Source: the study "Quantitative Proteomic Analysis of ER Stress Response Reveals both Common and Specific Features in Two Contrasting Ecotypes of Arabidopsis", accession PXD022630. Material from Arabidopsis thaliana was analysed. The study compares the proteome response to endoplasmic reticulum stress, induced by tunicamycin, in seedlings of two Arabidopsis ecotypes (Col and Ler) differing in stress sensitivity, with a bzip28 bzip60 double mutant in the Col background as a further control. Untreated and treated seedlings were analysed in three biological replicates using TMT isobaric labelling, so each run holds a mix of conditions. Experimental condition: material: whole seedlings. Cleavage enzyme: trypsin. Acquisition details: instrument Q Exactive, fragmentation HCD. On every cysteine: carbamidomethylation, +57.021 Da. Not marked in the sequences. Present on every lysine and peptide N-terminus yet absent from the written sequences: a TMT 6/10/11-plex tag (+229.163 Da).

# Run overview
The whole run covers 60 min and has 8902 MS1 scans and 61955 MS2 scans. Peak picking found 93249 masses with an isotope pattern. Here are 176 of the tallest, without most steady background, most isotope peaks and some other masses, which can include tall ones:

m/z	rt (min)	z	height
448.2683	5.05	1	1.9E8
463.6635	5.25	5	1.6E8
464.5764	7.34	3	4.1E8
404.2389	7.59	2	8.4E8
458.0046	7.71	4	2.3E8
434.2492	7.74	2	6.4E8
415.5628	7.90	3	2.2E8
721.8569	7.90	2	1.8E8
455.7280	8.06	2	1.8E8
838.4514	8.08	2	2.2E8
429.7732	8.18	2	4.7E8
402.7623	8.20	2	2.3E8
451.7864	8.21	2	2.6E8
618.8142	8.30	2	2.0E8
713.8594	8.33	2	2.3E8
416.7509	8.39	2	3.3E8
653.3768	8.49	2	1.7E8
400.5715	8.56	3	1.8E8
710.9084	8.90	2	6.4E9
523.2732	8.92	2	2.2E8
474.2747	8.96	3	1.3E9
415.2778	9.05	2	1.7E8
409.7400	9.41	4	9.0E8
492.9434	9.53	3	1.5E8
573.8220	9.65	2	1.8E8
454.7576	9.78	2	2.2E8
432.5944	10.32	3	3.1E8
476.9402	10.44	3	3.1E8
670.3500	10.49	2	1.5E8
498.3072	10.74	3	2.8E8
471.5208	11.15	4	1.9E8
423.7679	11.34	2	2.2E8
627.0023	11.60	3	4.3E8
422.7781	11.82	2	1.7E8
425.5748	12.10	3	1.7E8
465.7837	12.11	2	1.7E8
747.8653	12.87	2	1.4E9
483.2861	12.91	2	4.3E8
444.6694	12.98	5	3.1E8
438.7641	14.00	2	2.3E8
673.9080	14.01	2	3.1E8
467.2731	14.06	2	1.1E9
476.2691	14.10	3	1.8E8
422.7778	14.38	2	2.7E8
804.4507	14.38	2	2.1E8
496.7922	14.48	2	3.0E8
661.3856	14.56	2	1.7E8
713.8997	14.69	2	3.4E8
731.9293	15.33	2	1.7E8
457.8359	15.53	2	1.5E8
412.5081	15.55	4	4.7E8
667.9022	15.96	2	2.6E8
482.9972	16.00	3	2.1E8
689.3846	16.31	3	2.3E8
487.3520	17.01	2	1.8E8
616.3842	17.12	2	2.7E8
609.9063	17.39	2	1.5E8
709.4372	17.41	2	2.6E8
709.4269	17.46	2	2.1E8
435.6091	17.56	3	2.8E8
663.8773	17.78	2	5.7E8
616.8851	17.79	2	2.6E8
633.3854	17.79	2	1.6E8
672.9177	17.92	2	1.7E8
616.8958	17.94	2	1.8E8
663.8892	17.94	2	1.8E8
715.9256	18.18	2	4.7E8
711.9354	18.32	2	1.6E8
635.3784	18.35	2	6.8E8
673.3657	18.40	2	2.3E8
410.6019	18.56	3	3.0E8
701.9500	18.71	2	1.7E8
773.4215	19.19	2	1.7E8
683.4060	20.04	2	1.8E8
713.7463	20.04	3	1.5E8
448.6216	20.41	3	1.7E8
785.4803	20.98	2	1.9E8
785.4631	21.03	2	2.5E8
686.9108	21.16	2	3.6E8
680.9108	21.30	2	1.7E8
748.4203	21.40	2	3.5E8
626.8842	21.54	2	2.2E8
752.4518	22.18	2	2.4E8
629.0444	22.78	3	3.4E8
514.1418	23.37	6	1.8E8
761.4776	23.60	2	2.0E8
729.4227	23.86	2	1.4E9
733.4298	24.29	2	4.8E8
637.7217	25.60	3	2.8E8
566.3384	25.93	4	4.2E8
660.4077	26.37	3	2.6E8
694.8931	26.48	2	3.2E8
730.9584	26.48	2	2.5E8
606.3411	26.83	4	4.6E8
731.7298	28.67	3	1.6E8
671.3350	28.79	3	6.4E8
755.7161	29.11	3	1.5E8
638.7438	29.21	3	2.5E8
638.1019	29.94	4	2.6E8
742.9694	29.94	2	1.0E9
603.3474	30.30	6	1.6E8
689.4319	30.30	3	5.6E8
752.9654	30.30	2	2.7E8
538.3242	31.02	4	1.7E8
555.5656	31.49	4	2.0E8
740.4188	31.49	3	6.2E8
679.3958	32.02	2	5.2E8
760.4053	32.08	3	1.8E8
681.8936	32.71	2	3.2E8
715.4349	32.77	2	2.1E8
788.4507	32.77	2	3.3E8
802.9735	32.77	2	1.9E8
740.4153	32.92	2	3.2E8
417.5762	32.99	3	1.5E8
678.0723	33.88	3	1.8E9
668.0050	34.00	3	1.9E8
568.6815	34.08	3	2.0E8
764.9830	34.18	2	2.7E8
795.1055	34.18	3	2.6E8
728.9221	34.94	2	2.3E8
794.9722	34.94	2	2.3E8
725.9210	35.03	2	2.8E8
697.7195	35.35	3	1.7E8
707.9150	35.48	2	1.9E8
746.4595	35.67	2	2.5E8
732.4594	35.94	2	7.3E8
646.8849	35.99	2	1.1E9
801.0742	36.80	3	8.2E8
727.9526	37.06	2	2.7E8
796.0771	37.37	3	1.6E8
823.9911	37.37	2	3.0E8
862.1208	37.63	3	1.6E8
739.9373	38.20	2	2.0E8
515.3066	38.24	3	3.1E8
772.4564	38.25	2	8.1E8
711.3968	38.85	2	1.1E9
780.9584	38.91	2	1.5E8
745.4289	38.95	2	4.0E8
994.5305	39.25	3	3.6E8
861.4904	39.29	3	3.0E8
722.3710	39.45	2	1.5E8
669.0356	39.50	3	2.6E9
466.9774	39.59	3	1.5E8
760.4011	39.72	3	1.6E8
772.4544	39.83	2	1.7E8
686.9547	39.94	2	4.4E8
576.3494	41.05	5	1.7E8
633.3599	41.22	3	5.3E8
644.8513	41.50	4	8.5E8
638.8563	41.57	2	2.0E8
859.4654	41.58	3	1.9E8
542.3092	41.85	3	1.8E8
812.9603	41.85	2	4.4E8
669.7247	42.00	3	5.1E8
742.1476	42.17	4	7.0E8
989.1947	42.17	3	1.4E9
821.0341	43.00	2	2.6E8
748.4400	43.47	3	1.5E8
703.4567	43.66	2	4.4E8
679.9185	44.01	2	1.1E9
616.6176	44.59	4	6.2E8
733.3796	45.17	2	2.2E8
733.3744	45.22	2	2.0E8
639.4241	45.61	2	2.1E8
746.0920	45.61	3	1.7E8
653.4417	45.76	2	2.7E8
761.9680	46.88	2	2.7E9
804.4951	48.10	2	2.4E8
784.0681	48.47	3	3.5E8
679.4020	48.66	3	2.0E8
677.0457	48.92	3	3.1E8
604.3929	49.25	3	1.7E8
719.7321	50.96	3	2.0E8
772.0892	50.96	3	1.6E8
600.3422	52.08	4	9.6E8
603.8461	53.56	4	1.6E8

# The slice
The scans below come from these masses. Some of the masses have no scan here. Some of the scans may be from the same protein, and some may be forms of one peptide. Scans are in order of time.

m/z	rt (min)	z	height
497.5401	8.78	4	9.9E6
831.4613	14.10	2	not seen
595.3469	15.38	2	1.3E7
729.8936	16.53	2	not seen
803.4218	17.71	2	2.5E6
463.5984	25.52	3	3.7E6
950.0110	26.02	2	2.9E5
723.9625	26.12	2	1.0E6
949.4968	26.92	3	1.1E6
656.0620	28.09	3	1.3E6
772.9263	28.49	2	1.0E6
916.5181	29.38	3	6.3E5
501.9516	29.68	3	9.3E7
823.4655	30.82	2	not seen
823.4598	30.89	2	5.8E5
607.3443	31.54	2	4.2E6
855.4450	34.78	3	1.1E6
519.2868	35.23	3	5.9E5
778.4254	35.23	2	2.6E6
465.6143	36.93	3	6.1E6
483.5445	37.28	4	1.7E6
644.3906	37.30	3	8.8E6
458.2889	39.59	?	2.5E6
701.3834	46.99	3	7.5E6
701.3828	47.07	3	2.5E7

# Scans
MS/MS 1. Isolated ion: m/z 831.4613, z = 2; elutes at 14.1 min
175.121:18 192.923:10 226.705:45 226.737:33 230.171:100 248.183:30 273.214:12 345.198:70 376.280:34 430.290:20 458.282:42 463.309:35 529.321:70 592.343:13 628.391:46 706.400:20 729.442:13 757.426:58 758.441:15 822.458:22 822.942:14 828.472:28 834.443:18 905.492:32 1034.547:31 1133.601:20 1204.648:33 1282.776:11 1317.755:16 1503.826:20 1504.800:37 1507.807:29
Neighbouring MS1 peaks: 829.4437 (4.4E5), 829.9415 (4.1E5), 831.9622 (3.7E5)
Peptide call: DIAVEAQNESK, probability 90%
Peaks accounted for: 230.17 is cleaved tag, 345.20 is b1, 376.28 is y1, 430.29 is a2, 458.28 is b2, 463.31 is y2, 529.32 is b3, 592.34 is y3, 628.39 is b4, 706.40 is y4, 729.44 is a5, 757.43 is b5, 758.44 is b5 iso1, 822.46 is precursor-H2O++, 822.94 is precursor-NH3++, 828.47 is b6, 834.44 is y5, 905.49 is y6, 1034.55 is y7, 1133.60 is y8, 1204.65 is y9, 1317.76 is y10

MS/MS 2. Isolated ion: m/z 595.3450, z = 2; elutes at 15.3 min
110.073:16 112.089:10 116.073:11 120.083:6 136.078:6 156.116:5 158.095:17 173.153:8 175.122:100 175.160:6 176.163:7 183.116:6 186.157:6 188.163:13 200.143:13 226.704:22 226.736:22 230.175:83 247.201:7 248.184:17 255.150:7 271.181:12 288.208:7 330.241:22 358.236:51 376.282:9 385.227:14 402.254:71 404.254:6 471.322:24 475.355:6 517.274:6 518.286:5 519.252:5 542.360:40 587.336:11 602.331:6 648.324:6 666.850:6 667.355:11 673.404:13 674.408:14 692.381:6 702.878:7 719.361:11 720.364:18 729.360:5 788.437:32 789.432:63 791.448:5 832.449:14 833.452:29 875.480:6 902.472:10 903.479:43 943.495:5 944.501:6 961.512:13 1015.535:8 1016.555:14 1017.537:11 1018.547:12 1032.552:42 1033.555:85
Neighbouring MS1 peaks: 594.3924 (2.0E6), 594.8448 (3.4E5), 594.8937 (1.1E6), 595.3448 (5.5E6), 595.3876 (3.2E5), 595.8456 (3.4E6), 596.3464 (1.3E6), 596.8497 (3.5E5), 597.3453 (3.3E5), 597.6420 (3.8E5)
Peptide call: QLAMDNIR, probability 99%
Peaks accounted for: 112.09 is R-NH3 immonium, 158.10 is y1-NH3, 175.12 is y1, 230.18 is cleaved tag, 271.18 is y2-NH3, 288.21 is y2, 330.24 is a1, 358.24 is b1, 385.23 is y3-NH3, 402.25 is y3, 471.32 is b2, 542.36 is b3, 648.32 is y5, 673.40 is b4, 719.36 is y6, 788.44 is b5, 832.45 is y7, 902.47 is b6

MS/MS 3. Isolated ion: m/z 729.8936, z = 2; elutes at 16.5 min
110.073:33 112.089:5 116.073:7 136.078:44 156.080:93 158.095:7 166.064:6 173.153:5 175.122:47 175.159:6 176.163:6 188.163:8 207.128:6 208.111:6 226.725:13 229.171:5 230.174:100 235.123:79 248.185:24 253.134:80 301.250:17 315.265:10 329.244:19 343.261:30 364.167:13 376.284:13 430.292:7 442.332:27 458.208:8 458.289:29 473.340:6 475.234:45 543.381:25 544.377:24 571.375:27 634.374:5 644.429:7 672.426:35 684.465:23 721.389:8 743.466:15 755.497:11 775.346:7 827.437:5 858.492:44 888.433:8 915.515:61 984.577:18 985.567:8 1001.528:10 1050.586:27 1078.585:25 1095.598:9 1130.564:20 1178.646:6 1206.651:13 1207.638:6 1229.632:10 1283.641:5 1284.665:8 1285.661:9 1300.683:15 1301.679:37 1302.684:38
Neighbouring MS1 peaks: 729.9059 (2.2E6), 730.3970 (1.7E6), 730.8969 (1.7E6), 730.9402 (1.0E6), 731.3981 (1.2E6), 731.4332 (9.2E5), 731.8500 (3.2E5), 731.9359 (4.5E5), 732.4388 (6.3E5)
Peptide call: LVTEADGYQPH, probability 90%
Peaks accounted for: 110.07 is H immonium, 136.08 is Y immonium, 156.08 is y1, 230.17 is cleaved tag, 235.12 is y2-H2O, 253.13 is y2, 315.27 is a1, 343.26 is b1, 364.17 is y3-NH3, 442.33 is b2, 543.38 is b3, 644.43 is a4, 672.43 is b4, 743.47 is b5, 858.49 is b6, 915.52 is b7, 1050.59 is a8, 1078.59 is b8, 1178.65 is a9, 1206.65 is b9, 1207.64 is b9 iso1

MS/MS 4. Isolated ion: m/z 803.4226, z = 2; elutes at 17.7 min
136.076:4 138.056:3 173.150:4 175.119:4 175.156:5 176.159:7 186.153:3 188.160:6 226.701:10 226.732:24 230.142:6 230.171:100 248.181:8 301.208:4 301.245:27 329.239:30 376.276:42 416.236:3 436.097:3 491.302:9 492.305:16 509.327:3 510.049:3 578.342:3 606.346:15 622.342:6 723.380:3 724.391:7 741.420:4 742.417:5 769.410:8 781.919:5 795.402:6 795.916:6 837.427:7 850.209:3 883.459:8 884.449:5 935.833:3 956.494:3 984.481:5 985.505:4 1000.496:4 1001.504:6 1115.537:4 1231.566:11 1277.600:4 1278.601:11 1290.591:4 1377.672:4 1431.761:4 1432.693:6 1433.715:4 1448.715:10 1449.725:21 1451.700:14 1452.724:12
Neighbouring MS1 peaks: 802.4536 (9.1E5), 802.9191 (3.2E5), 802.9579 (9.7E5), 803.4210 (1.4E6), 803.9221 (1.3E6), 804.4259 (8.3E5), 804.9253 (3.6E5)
Peptide call: VYNYNTMDK, probability 90%
Peaks accounted for: 136.08 is Y immonium, 230.17 is cleaved tag, 301.25 is a1, 329.24 is b1, 376.28 is y1, 491.30 is y2, 492.31 is b2, 578.34 is a3, 606.35 is b3, 622.34 is y3, 723.38 is y4, 741.42 is a4, 769.41 is b4, 837.43 is y5, 883.46 is b5, 884.45 is b5 iso1, 956.49 is a6, 984.48 is b6, 1000.50 is y6, 1115.54 is b7, 1277.60 is y8

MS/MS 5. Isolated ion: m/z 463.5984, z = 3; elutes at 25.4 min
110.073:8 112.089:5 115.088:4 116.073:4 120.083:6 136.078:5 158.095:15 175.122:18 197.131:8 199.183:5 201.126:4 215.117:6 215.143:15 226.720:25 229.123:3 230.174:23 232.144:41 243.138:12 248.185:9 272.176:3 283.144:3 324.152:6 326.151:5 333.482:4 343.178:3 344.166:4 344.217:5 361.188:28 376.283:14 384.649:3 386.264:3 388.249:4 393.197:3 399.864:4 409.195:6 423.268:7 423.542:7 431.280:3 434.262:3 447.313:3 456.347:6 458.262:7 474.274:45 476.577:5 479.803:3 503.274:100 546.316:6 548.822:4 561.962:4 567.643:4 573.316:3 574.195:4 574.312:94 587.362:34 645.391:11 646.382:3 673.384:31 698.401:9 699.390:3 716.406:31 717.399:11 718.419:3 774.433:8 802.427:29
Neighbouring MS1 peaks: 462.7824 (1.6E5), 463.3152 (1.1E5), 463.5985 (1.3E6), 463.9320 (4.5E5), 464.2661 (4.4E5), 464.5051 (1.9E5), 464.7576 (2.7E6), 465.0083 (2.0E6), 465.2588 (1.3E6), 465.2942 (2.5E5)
Peptide call: GTDAVEILEGR, probability 99%
Peaks accounted for: 112.09 is R-NH3 immonium, 158.10 is y1-NH3, 175.12 is y1, 201.13 is int VE-CO, 215.12 is y2-NH3, 215.14 is int EI-CO, 229.12 is int VE, 230.17 is cleaved tag, 232.14 is y2, 243.14 is int EI, 343.18 is y3-H2O, 361.19 is y3, 388.25 is b2, 474.27 is y4, 503.27 is b3, 546.32 is a4, 574.31 is b4, 587.36 is y5, 645.39 is a5, 673.38 is b5, 698.40 is y6-H2O, 716.41 is y6, 717.40 is y6 iso1, 774.43 is a6, 802.43 is b6

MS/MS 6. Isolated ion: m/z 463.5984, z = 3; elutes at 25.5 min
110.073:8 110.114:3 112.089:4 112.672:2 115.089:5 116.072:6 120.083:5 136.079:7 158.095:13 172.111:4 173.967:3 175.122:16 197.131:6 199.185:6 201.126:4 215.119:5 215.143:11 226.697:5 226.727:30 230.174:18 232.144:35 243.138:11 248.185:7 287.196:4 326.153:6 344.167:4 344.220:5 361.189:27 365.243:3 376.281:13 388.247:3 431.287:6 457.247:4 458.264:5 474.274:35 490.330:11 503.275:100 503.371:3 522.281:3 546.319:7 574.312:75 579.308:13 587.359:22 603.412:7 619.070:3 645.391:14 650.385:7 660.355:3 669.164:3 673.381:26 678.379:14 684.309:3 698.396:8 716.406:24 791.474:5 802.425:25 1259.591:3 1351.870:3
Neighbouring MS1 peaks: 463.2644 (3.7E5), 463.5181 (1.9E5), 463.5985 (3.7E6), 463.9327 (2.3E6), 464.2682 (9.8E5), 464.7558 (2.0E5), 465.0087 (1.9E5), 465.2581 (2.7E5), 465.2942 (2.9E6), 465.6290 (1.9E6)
The same precursor as scan 5 and at about the same time. Shared peaks include scan 5's b5, b6, y1, y2, y3, y4, y5 and y6.
Peptide call: GTDAVEILEGR, probability 99%
Peaks accounted for: 112.09 is R-NH3 immonium, 158.10 is y1-NH3, 175.12 is y1, 215.12 is y2-NH3, 215.14 is int EI-CO, 230.17 is cleaved tag, 232.14 is y2, 243.14 is int EI, 287.20 is b1, 361.19 is y3, 388.25 is b2, 457.25 is y4-NH3, 474.27 is y4, 503.28 is b3, 546.32 is a4, 574.31 is b4, 587.36 is y5, 645.39 is a5, 673.38 is b5, 698.40 is y6-H2O, 716.41 is y6, 802.43 is b6

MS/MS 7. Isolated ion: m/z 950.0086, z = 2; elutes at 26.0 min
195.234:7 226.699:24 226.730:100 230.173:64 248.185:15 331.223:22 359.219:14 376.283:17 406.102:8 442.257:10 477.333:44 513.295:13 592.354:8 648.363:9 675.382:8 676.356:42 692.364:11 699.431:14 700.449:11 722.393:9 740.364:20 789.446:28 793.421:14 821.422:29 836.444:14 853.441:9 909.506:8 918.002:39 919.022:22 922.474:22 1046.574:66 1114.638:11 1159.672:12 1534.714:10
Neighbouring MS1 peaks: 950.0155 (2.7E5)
Peptide call: EM[+15.9949]AYIPLDEDTK, probability 99%
Peaks accounted for: 230.17 is cleaved tag, 331.22 is a1, 359.22 is b1, 376.28 is y1, 442.26 is b2-CH4SO, 477.33 is y2, 513.30 is b3-CH4SO, 592.35 is y3, 676.36 is b4-CH4SO, 740.36 is b4, 789.45 is b5-CH4SO, 836.44 is y5, 853.44 is b5, 918.00 is precursor-CH4SO++, 1046.57 is y7, 1159.67 is y8

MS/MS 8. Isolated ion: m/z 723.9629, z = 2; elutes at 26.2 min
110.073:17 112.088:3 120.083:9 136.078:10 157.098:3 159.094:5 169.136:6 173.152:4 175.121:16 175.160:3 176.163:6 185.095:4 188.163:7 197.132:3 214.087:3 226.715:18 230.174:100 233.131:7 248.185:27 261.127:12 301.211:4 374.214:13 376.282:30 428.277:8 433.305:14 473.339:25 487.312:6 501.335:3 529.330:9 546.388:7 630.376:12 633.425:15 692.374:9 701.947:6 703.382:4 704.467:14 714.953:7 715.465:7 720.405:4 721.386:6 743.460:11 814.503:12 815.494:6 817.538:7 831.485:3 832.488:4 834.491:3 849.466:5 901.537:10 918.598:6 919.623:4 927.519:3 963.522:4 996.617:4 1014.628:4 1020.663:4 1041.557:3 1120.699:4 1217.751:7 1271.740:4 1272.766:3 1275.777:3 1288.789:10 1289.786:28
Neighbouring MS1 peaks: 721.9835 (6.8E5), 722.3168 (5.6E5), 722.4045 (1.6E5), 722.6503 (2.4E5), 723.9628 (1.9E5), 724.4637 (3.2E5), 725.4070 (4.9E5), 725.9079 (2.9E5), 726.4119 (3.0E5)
Peptide call: PTTTLASLGK, probability 99%
Peaks accounted for: 230.17 is cleaved tag, 376.28 is y1, 428.28 is b2, 433.31 is y2, 501.34 is a3, 529.33 is b3, 546.39 is y3, 630.38 is b4, 633.43 is y4, 704.47 is y5, 714.95 is precursor-H2O++, 715.47 is a5, 743.46 is b5, 814.50 is b6, 815.49 is b6 iso1, 817.54 is y6, 901.54 is b7, 918.60 is y7, 996.62 is b8-H2O, 1014.63 is b8, 1120.70 is y9

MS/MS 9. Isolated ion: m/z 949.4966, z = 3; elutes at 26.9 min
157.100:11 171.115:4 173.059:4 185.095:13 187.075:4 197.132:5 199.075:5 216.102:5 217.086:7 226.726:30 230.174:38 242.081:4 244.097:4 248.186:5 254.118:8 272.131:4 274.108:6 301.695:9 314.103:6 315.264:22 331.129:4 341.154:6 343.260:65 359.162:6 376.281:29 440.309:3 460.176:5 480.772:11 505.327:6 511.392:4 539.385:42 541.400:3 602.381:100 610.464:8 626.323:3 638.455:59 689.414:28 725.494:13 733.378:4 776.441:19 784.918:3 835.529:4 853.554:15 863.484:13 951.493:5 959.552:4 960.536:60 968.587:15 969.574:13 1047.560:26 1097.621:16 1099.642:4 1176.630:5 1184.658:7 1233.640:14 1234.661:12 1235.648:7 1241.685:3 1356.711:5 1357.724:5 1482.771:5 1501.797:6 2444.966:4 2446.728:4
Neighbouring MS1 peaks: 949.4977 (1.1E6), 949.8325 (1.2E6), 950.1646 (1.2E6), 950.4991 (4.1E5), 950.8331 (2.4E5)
Peptide call: IPVVSQDESGN[+0.9840]GSLGESPSSSPEK, probability 90%
Peaks accounted for: 157.10 is int SP-CO, 171.12 is int LG, 173.06 is int GN[+0.9840], 185.10 is int SP, 187.08 is int GE, 197.13 is int PV, 199.08 is int ES-H2O, 216.10 is int SQ, 217.09 is int ES, 230.17 is cleaved tag, 244.10 is int QD, 254.12 is int SPS-H2O, 272.13 is int SPS, 274.11 is int ESG, 301.70 is y3++, 315.26 is a1, 331.13 is int SQD, 343.26 is b1, 359.16 is int SPSS, 376.28 is y1, 440.31 is b2, 460.18 is int SQDE, 480.77 is y7++, 505.33 is y2, 511.39 is a3, 539.39 is b3, 602.38 is y3, 610.46 is a4, 626.32 is int PVVSQD, 638.46 is b4, 689.41 is y4, 725.49 is b5, 776.44 is y5, 835.53 is b6-H2O, 853.55 is b6, 863.48 is y6, 960.54 is y7, 968.59 is b7, 969.57 is b7 iso1, 1047.56 is y8, 1097.62 is b8, 1176.63 is y9, 1184.66 is b9, 1233.64 is y10, 1234.66 is y10 iso1, 1235.65 is y10 iso2, 1241.69 is b10, 1356.71 is b11, 1357.72 is b11 iso1, 1482.77 is b13-H2O

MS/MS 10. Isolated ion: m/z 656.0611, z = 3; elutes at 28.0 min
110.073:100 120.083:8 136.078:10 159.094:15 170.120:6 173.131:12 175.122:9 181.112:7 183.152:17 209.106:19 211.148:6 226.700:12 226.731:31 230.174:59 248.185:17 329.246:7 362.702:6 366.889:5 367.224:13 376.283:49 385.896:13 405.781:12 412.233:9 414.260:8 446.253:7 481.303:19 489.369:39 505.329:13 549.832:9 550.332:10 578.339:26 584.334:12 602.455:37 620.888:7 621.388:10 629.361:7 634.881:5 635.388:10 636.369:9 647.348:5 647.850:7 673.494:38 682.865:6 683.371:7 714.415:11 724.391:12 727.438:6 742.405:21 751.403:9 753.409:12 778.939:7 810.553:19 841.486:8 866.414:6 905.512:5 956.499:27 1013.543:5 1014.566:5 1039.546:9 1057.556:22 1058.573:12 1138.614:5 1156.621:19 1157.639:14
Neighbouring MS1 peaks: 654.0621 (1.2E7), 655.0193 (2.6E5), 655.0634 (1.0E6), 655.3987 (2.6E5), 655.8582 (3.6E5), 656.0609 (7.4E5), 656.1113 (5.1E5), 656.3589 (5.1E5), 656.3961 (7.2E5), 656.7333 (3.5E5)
Peptide call: GPAEASVDTVHAILK, probability 99%
Peaks accounted for: 110.07 is H immonium, 181.11 is int HA-CO, 209.11 is int HA, 230.17 is cleaved tag, 376.28 is y1, 405.78 is y5++, 489.37 is y2, 584.33 is b4, 602.46 is y3, 647.35 is b11++, 647.85 is b11++ iso1, 673.49 is y4, 682.87 is b12++, 683.37 is b12++ iso1, 714.42 is a6, 724.39 is b6-H2O, 742.41 is b6, 810.55 is y5, 956.50 is b8, 1039.55 is b9-H2O, 1057.56 is b9, 1058.57 is b9 iso1, 1138.61 is b10-H2O, 1156.62 is b10, 1157.64 is b10 iso1

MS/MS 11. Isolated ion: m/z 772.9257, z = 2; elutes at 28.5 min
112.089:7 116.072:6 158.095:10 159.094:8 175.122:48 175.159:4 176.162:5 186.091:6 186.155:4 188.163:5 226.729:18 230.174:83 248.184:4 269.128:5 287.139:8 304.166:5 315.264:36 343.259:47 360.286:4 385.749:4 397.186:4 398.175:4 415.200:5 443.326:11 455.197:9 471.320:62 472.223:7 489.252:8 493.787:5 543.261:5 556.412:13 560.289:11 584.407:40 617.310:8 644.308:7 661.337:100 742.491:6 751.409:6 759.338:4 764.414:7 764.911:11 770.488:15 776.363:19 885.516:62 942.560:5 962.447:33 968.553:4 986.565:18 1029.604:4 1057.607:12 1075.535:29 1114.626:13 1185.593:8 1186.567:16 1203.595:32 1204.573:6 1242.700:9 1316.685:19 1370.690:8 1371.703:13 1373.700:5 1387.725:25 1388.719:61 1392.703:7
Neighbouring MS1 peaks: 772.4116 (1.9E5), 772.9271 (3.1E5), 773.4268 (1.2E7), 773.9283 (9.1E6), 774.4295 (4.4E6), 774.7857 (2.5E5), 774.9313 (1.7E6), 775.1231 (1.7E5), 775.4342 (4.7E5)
Peptide call: unidentified

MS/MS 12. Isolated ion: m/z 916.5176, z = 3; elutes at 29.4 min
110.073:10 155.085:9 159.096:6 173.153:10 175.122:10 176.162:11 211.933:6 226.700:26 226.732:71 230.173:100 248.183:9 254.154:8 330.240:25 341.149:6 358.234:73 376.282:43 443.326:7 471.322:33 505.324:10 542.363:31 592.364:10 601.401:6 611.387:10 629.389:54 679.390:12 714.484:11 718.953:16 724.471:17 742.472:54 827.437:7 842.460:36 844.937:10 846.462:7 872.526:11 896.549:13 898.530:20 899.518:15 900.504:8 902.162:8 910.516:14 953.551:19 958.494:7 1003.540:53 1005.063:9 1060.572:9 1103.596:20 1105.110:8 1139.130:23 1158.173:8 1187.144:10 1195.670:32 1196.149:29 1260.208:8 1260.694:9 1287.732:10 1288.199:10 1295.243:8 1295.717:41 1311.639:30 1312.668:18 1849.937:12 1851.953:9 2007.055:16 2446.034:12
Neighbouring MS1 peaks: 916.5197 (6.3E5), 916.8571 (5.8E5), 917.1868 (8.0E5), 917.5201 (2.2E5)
Peptide call: QLASLPGVVSVRPEQDYSSEK, probability 99%
Peaks accounted for: 155.09 is int PG, 230.17 is cleaved tag, 254.15 is int PGV, 330.24 is a1, 358.23 is b1, 376.28 is y1, 443.33 is a2, 471.32 is b2, 505.32 is y2, 542.36 is b3, 592.36 is y3, 601.40 is a4, 611.39 is b4-H2O, 629.39 is b4, 679.39 is y4, 714.48 is a5, 718.95 is b12++, 724.47 is b5-H2O, 742.47 is b5, 827.44 is y12++, 842.46 is y5, 896.55 is b7, 910.52 is precursor-H2O+++, 953.55 is b16++, 1003.54 is y16++, 1103.60 is y18++, 1139.13 is y19++, 1187.14 is y20-NH3++, 1195.67 is y20++, 1311.64 is y9, 1851.95 is y14

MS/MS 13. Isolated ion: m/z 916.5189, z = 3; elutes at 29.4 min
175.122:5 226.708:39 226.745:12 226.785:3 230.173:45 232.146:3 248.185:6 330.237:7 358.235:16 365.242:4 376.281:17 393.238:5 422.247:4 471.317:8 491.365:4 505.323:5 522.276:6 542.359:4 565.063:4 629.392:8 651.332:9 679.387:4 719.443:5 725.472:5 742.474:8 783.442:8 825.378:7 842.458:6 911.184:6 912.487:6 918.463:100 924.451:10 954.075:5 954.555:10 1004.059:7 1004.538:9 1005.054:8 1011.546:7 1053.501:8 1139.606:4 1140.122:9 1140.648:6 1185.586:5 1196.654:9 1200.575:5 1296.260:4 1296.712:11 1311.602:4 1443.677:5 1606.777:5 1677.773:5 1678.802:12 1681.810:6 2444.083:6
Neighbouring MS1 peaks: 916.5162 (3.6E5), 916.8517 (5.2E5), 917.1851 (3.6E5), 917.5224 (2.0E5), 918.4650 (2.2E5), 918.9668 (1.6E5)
Same precursor as scan 12 and at about the same time. Shared peaks include that scan's b2, b3, b4, b5, y1, y2, y4 and y5.
Peptide call: QLASLPGVVSVRPEQDYSSEK, probability 99%
Peaks accounted for: 230.17 is cleaved tag, 330.24 is a1, 358.24 is b1, 376.28 is y1, 471.32 is b2, 505.32 is y2, 542.36 is b3, 629.39 is b4, 679.39 is y4, 742.47 is b5, 842.46 is y5

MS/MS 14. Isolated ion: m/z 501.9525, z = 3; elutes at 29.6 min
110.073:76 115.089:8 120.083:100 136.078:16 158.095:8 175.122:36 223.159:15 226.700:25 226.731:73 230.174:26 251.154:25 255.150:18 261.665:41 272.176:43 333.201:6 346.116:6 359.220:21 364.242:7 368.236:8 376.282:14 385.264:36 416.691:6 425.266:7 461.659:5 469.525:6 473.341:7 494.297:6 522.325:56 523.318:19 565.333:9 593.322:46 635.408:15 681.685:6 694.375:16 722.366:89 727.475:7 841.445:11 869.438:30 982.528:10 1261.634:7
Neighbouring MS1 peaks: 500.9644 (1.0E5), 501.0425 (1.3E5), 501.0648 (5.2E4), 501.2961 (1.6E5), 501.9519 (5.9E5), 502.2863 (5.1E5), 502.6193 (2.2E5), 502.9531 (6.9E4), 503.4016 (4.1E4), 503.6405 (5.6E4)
Peptide call: EYAEFLHLPR, probability 99%
Peaks accounted for: 110.07 is H immonium, 120.08 is F immonium, 136.08 is Y immonium, 158.10 is y1-NH3, 175.12 is y1, 223.16 is int LH-CO, 230.17 is cleaved tag, 251.15 is int LH, 255.15 is y2-NH3, 261.67 is y4++, 272.18 is y2, 359.22 is b1, 364.24 is int LHL, 368.24 is y3-NH3, 385.26 is y3, 522.33 is y4, 565.33 is a3, 593.32 is b3, 635.41 is y5, 694.38 is a4, 722.37 is b4, 841.45 is a5, 869.44 is b5, 982.53 is b6

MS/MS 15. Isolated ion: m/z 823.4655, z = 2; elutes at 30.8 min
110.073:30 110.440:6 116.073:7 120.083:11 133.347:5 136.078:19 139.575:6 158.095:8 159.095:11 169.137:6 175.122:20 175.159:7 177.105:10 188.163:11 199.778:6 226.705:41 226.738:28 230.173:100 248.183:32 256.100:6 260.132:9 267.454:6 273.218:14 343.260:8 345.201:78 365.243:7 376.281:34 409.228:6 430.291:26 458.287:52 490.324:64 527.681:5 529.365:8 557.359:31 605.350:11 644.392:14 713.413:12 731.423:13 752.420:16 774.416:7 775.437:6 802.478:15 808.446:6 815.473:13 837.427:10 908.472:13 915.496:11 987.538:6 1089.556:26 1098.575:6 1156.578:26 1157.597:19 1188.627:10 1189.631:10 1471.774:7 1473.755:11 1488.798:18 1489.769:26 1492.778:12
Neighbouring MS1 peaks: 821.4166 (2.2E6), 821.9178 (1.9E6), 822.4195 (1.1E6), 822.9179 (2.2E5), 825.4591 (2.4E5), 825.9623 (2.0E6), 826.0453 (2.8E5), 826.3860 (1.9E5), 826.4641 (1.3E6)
Peptide call: DIVSSYFDGGK, probability 99%
Peaks accounted for: 120.08 is F immonium, 136.08 is Y immonium, 230.17 is cleaved tag, 345.20 is b1, 376.28 is y1, 430.29 is a2, 458.29 is b2, 490.32 is y3, 529.37 is a3, 557.36 is b3, 605.35 is y4, 644.39 is b4, 713.41 is b5-H2O, 731.42 is b5, 752.42 is y5, 915.50 is y6, 1089.56 is y8, 1156.58 is b8, 1157.60 is b8 iso1, 1188.63 is y9, 1189.63 is y9 iso1

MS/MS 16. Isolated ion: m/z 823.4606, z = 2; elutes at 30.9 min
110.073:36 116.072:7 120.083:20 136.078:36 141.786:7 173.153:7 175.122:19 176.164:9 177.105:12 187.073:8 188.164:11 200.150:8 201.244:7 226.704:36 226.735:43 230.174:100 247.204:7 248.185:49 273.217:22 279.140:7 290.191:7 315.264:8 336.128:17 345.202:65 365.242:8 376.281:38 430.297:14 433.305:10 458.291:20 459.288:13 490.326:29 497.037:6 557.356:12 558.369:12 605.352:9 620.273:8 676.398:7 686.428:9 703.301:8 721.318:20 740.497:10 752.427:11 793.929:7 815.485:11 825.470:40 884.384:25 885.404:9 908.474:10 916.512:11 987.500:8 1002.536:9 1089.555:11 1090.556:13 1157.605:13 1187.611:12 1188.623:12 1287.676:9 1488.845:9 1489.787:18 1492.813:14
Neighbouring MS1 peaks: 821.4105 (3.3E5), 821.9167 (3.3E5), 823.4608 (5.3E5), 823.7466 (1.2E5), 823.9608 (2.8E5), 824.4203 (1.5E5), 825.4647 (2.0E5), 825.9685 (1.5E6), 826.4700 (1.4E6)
The same precursor as scan 15 and at about the same time. The peaks in common include scan 15's b2, b3, y1, y3, y4, y5, y8 and y9.
Peptide call: DIVSSYFDGGK, probability 99%
Peaks accounted for: 120.08 is F immonium, 136.08 is Y immonium, 230.17 is cleaved tag, 345.20 is b1, 376.28 is y1, 430.30 is a2, 433.31 is y2, 458.29 is b2, 490.33 is y3, 557.36 is b3, 605.35 is y4, 752.43 is y5, 1002.54 is y7, 1089.56 is y8, 1090.56 is y8 iso1, 1188.62 is y9

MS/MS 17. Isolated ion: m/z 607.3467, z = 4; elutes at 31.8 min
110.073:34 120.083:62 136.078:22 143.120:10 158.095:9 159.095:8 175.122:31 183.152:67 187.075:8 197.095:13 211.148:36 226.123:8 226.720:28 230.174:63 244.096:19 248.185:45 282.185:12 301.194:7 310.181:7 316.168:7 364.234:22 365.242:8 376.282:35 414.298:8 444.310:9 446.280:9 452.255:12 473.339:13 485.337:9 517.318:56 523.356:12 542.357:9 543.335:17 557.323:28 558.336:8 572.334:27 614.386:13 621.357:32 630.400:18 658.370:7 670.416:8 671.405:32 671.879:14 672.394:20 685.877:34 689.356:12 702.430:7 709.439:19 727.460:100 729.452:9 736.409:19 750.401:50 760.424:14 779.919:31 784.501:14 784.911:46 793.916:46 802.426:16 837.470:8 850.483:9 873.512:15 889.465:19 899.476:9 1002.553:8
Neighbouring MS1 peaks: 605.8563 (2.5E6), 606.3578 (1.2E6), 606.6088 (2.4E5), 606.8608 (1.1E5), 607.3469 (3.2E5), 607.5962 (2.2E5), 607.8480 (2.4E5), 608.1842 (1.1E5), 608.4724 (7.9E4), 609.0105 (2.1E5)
Peptide call: GFERPSPIQEESIPIALTGR, probability 99%
Peaks accounted for: 120.08 is F immonium, 158.10 is y1-NH3, 175.12 is y1, 183.15 is int PI-CO, 211.15 is int PI, 230.17 is cleaved tag, 282.19 is int PIA, 316.17 is y3-NH3, 364.23 is y7++, 446.28 is y4, 452.26 is b6++, 517.32 is y5, 557.32 is b8++, 621.36 is b9++, 630.40 is y6, 685.88 is b10++, 727.46 is y7, 750.40 is b11++, 784.91 is b12-H2O++, 793.92 is b12++

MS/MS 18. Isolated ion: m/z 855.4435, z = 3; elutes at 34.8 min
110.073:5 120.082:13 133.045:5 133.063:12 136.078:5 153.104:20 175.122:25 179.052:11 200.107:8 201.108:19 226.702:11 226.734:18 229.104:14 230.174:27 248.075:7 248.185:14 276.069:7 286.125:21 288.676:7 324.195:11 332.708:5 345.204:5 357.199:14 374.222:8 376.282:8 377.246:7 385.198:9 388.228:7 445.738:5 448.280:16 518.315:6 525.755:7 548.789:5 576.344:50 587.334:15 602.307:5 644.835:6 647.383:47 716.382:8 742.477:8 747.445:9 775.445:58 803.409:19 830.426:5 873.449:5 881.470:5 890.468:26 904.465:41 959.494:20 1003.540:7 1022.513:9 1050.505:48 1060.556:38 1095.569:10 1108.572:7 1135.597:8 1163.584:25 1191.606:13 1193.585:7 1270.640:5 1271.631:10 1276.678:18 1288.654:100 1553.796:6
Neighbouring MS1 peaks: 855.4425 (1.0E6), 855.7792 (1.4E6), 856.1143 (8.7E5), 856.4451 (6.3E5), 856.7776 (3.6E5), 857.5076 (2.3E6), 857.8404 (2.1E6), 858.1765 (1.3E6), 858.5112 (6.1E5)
Peptide call: FAQAQN[+0.9840]CLLPMGVTSENVAQR, probability 99%
Peaks accounted for: 120.08 is F immonium, 133.05 is C(cam) immonium, 175.12 is y1, 200.11 is int AQ, 201.11 is int PM-CO, 229.10 is int PM, 230.17 is cleaved tag, 248.08 is int N[+0.9840]C-CO, 276.07 is int N[+0.9840]C, 286.13 is int PMG, 357.20 is y3-NH3, 374.22 is y3, 377.25 is b1, 385.20 is int PMGV, 448.28 is b2, 576.34 is b3, 587.33 is y5, 644.84 is y12++, 647.38 is b4, 716.38 is y6, 747.45 is a5, 775.45 is b5, 803.41 is y7, 873.45 is b6-NH3, 890.47 is b6, 904.47 is y8, 1003.54 is y9, 1022.51 is a7, 1050.51 is b7, 1060.56 is y10, 1135.60 is a8, 1163.58 is b8, 1191.61 is y11, 1270.64 is y12-H2O, 1271.63 is y12-NH3, 1276.68 is b9, 1288.65 is y12

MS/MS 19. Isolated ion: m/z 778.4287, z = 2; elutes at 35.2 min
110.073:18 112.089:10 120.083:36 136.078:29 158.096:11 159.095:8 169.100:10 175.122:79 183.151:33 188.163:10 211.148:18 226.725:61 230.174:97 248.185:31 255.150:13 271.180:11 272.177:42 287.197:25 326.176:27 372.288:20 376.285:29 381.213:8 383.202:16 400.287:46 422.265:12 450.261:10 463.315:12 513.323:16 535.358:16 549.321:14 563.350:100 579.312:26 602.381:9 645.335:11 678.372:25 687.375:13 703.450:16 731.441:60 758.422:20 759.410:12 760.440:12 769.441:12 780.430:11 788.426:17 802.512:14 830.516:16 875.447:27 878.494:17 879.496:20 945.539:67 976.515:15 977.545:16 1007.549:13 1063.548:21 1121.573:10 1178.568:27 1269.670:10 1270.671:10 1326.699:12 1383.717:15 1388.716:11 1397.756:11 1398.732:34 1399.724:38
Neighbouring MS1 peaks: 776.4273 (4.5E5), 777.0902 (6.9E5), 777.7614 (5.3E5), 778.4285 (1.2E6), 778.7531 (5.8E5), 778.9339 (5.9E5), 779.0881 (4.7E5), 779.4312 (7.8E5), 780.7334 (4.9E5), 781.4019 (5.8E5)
Peptide call: GYEVTVENFLR, probability 99%
Peaks accounted for: 112.09 is R-NH3 immonium, 120.08 is F immonium, 136.08 is Y immonium, 158.10 is y1-NH3, 175.12 is y1, 230.17 is cleaved tag, 271.18 is y2-NH3, 287.20 is b1, 422.27 is a2, 450.26 is b2, 549.32 is y4, 579.31 is b3, 678.37 is b4, 759.41 is y6-H2O, 769.44 is precursor-H2O++, 878.49 is b6, 977.55 is y8, 1007.55 is b7, 1121.57 is b8, 1269.67 is y10, 1270.67 is y10 iso1

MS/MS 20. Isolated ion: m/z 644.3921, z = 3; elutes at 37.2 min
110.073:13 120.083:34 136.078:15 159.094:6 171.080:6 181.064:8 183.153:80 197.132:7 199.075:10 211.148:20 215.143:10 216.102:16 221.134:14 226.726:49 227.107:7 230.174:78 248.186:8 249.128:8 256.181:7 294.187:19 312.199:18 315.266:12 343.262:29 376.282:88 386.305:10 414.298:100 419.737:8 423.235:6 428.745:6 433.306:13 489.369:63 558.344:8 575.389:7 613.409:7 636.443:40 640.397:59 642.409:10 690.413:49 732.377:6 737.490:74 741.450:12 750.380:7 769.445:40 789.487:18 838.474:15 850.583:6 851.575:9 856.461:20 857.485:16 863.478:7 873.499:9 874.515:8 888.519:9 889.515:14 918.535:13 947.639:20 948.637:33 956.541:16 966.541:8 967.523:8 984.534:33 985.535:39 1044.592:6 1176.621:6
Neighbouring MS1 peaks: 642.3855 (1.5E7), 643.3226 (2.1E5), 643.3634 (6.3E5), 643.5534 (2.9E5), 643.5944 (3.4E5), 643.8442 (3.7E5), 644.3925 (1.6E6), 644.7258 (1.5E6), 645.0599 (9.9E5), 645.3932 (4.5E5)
Peptide call: LAPEESQPITFLK, probability 99%
Peaks accounted for: 120.08 is F immonium, 183.15 is int PI-CO, 197.13 is int IT-H2O, 211.15 is int PI, 215.14 is int IT, 216.10 is int SQ, 221.13 is int TF-CO, 227.11 is int PE, 230.17 is cleaved tag, 249.13 is int TF, 294.19 is int PIT-H2O, 312.20 is int PIT, 315.27 is a1, 343.26 is b1, 376.28 is y1, 386.31 is a2, 414.30 is b2, 489.37 is y2, 636.44 is y3, 640.40 is b4, 737.49 is y4, 741.45 is a5, 769.45 is b5, 838.47 is b6-H2O, 850.58 is y5, 856.46 is b6, 947.64 is y6, 956.54 is a7, 966.54 is b7-H2O, 967.52 is b7-NH3, 984.53 is b7, 985.54 is b7 iso1

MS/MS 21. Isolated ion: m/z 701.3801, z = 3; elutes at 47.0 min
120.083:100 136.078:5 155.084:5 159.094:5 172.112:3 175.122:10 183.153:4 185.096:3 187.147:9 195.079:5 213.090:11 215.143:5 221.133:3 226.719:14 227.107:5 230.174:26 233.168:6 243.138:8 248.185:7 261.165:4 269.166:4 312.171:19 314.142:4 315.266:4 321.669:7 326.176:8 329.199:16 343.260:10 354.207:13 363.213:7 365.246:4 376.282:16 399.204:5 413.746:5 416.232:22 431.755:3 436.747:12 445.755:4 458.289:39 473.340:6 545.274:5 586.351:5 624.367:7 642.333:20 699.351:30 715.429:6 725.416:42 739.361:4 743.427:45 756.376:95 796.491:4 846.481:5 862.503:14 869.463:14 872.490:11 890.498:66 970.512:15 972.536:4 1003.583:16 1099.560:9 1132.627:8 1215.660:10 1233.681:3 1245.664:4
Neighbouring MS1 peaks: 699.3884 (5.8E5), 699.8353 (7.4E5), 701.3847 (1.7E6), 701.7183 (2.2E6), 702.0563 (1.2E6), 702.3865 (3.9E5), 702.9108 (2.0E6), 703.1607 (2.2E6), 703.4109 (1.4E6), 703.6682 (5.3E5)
Peptide call: IDPSTFLETLGGPESPGR, probability 99%
Peaks accounted for: 120.08 is F immonium, 155.08 is int GP, 175.12 is y1, 185.10 is int PS, 187.15 is int TL-CO, 213.09 is int DP, 215.14 is int TL, 227.11 is int PE, 230.17 is cleaved tag, 233.17 is int FL-CO, 243.14 is int LE, 261.17 is int FL, 312.17 is y3-NH3, 314.14 is int PES, 315.27 is a1, 321.67 is y6++, 329.20 is y3, 343.26 is b1, 399.20 is y4-NH3, 416.23 is y4, 458.29 is b2, 545.27 is y5, 624.37 is b4-H2O, 642.33 is y6, 699.35 is y7, 715.43 is a5, 725.42 is b5-H2O, 743.43 is b5, 756.38 is y8, 862.50 is a6, 869.46 is y9, 872.49 is b6-H2O, 890.50 is b6, 970.51 is y10, 1003.58 is b7, 1099.56 is y11, 1132.63 is b8, 1215.66 is b9-H2O, 1233.68 is b9

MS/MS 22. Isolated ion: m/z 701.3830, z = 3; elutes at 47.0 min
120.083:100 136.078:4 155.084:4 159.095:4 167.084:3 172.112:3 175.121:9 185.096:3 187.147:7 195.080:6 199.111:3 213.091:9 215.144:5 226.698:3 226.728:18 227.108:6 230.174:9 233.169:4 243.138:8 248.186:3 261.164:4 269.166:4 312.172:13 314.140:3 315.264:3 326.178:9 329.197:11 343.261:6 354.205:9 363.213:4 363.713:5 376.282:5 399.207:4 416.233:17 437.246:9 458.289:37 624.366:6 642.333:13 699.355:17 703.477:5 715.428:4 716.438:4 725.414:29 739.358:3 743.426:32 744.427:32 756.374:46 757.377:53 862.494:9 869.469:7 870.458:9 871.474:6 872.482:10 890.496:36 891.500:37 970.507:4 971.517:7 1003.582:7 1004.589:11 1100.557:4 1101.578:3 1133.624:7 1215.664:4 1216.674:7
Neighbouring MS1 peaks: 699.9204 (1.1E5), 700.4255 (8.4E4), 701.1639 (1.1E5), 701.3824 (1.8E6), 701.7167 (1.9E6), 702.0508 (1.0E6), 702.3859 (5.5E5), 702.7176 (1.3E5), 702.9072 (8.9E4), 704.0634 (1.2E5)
Same precursor as scan 21 and at about the same time. Shared peaks include scan 21's y1, y3, y4, y6, y7, y8, y9 and y10.
Peptide call: IDPSTFLETLGGPESPGR, probability 99%
Peaks accounted for: 120.08 is F immonium, 155.08 is int GP, 167.08 is int PS-H2O, 175.12 is y1, 185.10 is int PS, 187.15 is int TL-CO, 199.11 is int PE-CO, 213.09 is int DP, 215.14 is int TL, 227.11 is int PE, 230.17 is cleaved tag, 233.17 is int FL-CO, 243.14 is int LE, 261.16 is int FL, 312.17 is y3-NH3, 314.14 is int PES, 315.26 is a1, 329.20 is y3, 343.26 is b1, 399.21 is y4-NH3, 416.23 is y4, 458.29 is b2, 624.37 is b4-H2O, 642.33 is y6, 699.36 is y7, 715.43 is a5, 725.41 is b5-H2O, 739.36 is y8-NH3, 743.43 is b5, 756.37 is y8, 862.49 is a6, 869.47 is y9, 872.48 is b6-H2O, 890.50 is b6, 891.50 is b6 iso1, 970.51 is y10, 1003.58 is b7, 1215.66 is b9-H2O

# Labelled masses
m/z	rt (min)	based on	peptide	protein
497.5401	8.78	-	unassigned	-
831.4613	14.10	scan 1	DIAVEAQNESK	At1g79990
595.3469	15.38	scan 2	QLAMDNIR	DRP1A
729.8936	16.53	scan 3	LVTEADGYQPH	DRP1A
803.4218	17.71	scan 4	VYNYNTMDK	At1g79990 (or a close relative)
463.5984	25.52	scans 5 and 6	GTDAVEILEGR	DRP1A
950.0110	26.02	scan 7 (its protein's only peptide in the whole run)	EM[+15.9949]AYIPLDEDTK	AATP1 (or a close relative) (rests on one peptide)
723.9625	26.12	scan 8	PTTTLASLGK	PED1
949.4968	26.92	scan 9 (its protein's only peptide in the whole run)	IPVVSQDESGN[+0.9840]GSLGESPSSSPEK	AATP1 (rests on one peptide)
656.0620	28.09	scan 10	GPAEASVDTVHAILK	DRP1A
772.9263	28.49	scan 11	unassigned	-
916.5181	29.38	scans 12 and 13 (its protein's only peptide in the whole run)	QLASLPGVVSVRPEQDYSSEK	Organelle RRM domain-containing protein 1, chloroplastic (A0A178VFN8) (rests on one peptide)
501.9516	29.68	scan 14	EYAEFLHLPR	DRP1A
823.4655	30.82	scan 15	DIVSSYFDGGK	At1g79990
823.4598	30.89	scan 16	DIVSSYFDGGK	At1g79990
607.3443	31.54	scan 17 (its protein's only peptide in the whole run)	GFERPSPIQEESIPIALTGR	RH8 (rests on one peptide)
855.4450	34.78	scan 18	FAQAQN[+0.9840]CLLPMGVTSENVAQR	PED1
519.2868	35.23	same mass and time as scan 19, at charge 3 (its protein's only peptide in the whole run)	GYEVTVENFLR	hypothetical protein (A0A7G2DPC3) (rests on one peptide)
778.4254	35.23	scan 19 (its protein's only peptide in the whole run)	GYEVTVENFLR	hypothetical protein (A0A7G2DPC3) (rests on one peptide)
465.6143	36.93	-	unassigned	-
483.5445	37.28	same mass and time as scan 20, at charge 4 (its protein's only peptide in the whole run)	LAPEESQPITFLK	FAD6 (rests on one peptide)
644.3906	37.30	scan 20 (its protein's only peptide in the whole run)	LAPEESQPITFLK	FAD6 (rests on one peptide)
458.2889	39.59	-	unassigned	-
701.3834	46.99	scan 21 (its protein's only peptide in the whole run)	IDPSTFLETLGGPESPGR	hypothetical protein (A0A7G2DXL7) (rests on one peptide)
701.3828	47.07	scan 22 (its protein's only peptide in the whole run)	IDPSTFLETLGGPESPGR	hypothetical protein (A0A7G2DXL7) (rests on one peptide)

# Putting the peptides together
- Scans 1, 4, 15 and 16: 3 peptides of Coatomer subunit beta'-1 (At1g79990, Q9CAA0). These scans cover residues 83-91, 493-503 and 659-669 of its 920 residues. 1 of the peptides could also come from a close relative.
- Scans 2, 3, 5, 6, 10 and 14: 5 peptides of Phragmoplastin DRP1A (DRP1A, P42697). These scans cover residues 85-94, 219-229, 380-387, 389-399 and 420-434 of its 610 residues.
- Scans 7 and 9: 2 peptides of ADP,ATP carrier protein 1, chloroplastic (AATP1, Q39002). These scans cover residues 501-512 and 595-618 of its 624 residues. 1 of the peptides could also come from a close relative.
- Scans 8 and 18: 2 peptides of 3-ketoacyl-CoA thiolase 2, peroxisomal (PED1, Q56WD9). These scans cover residues 186-206 and 266-275 of its 462 residues.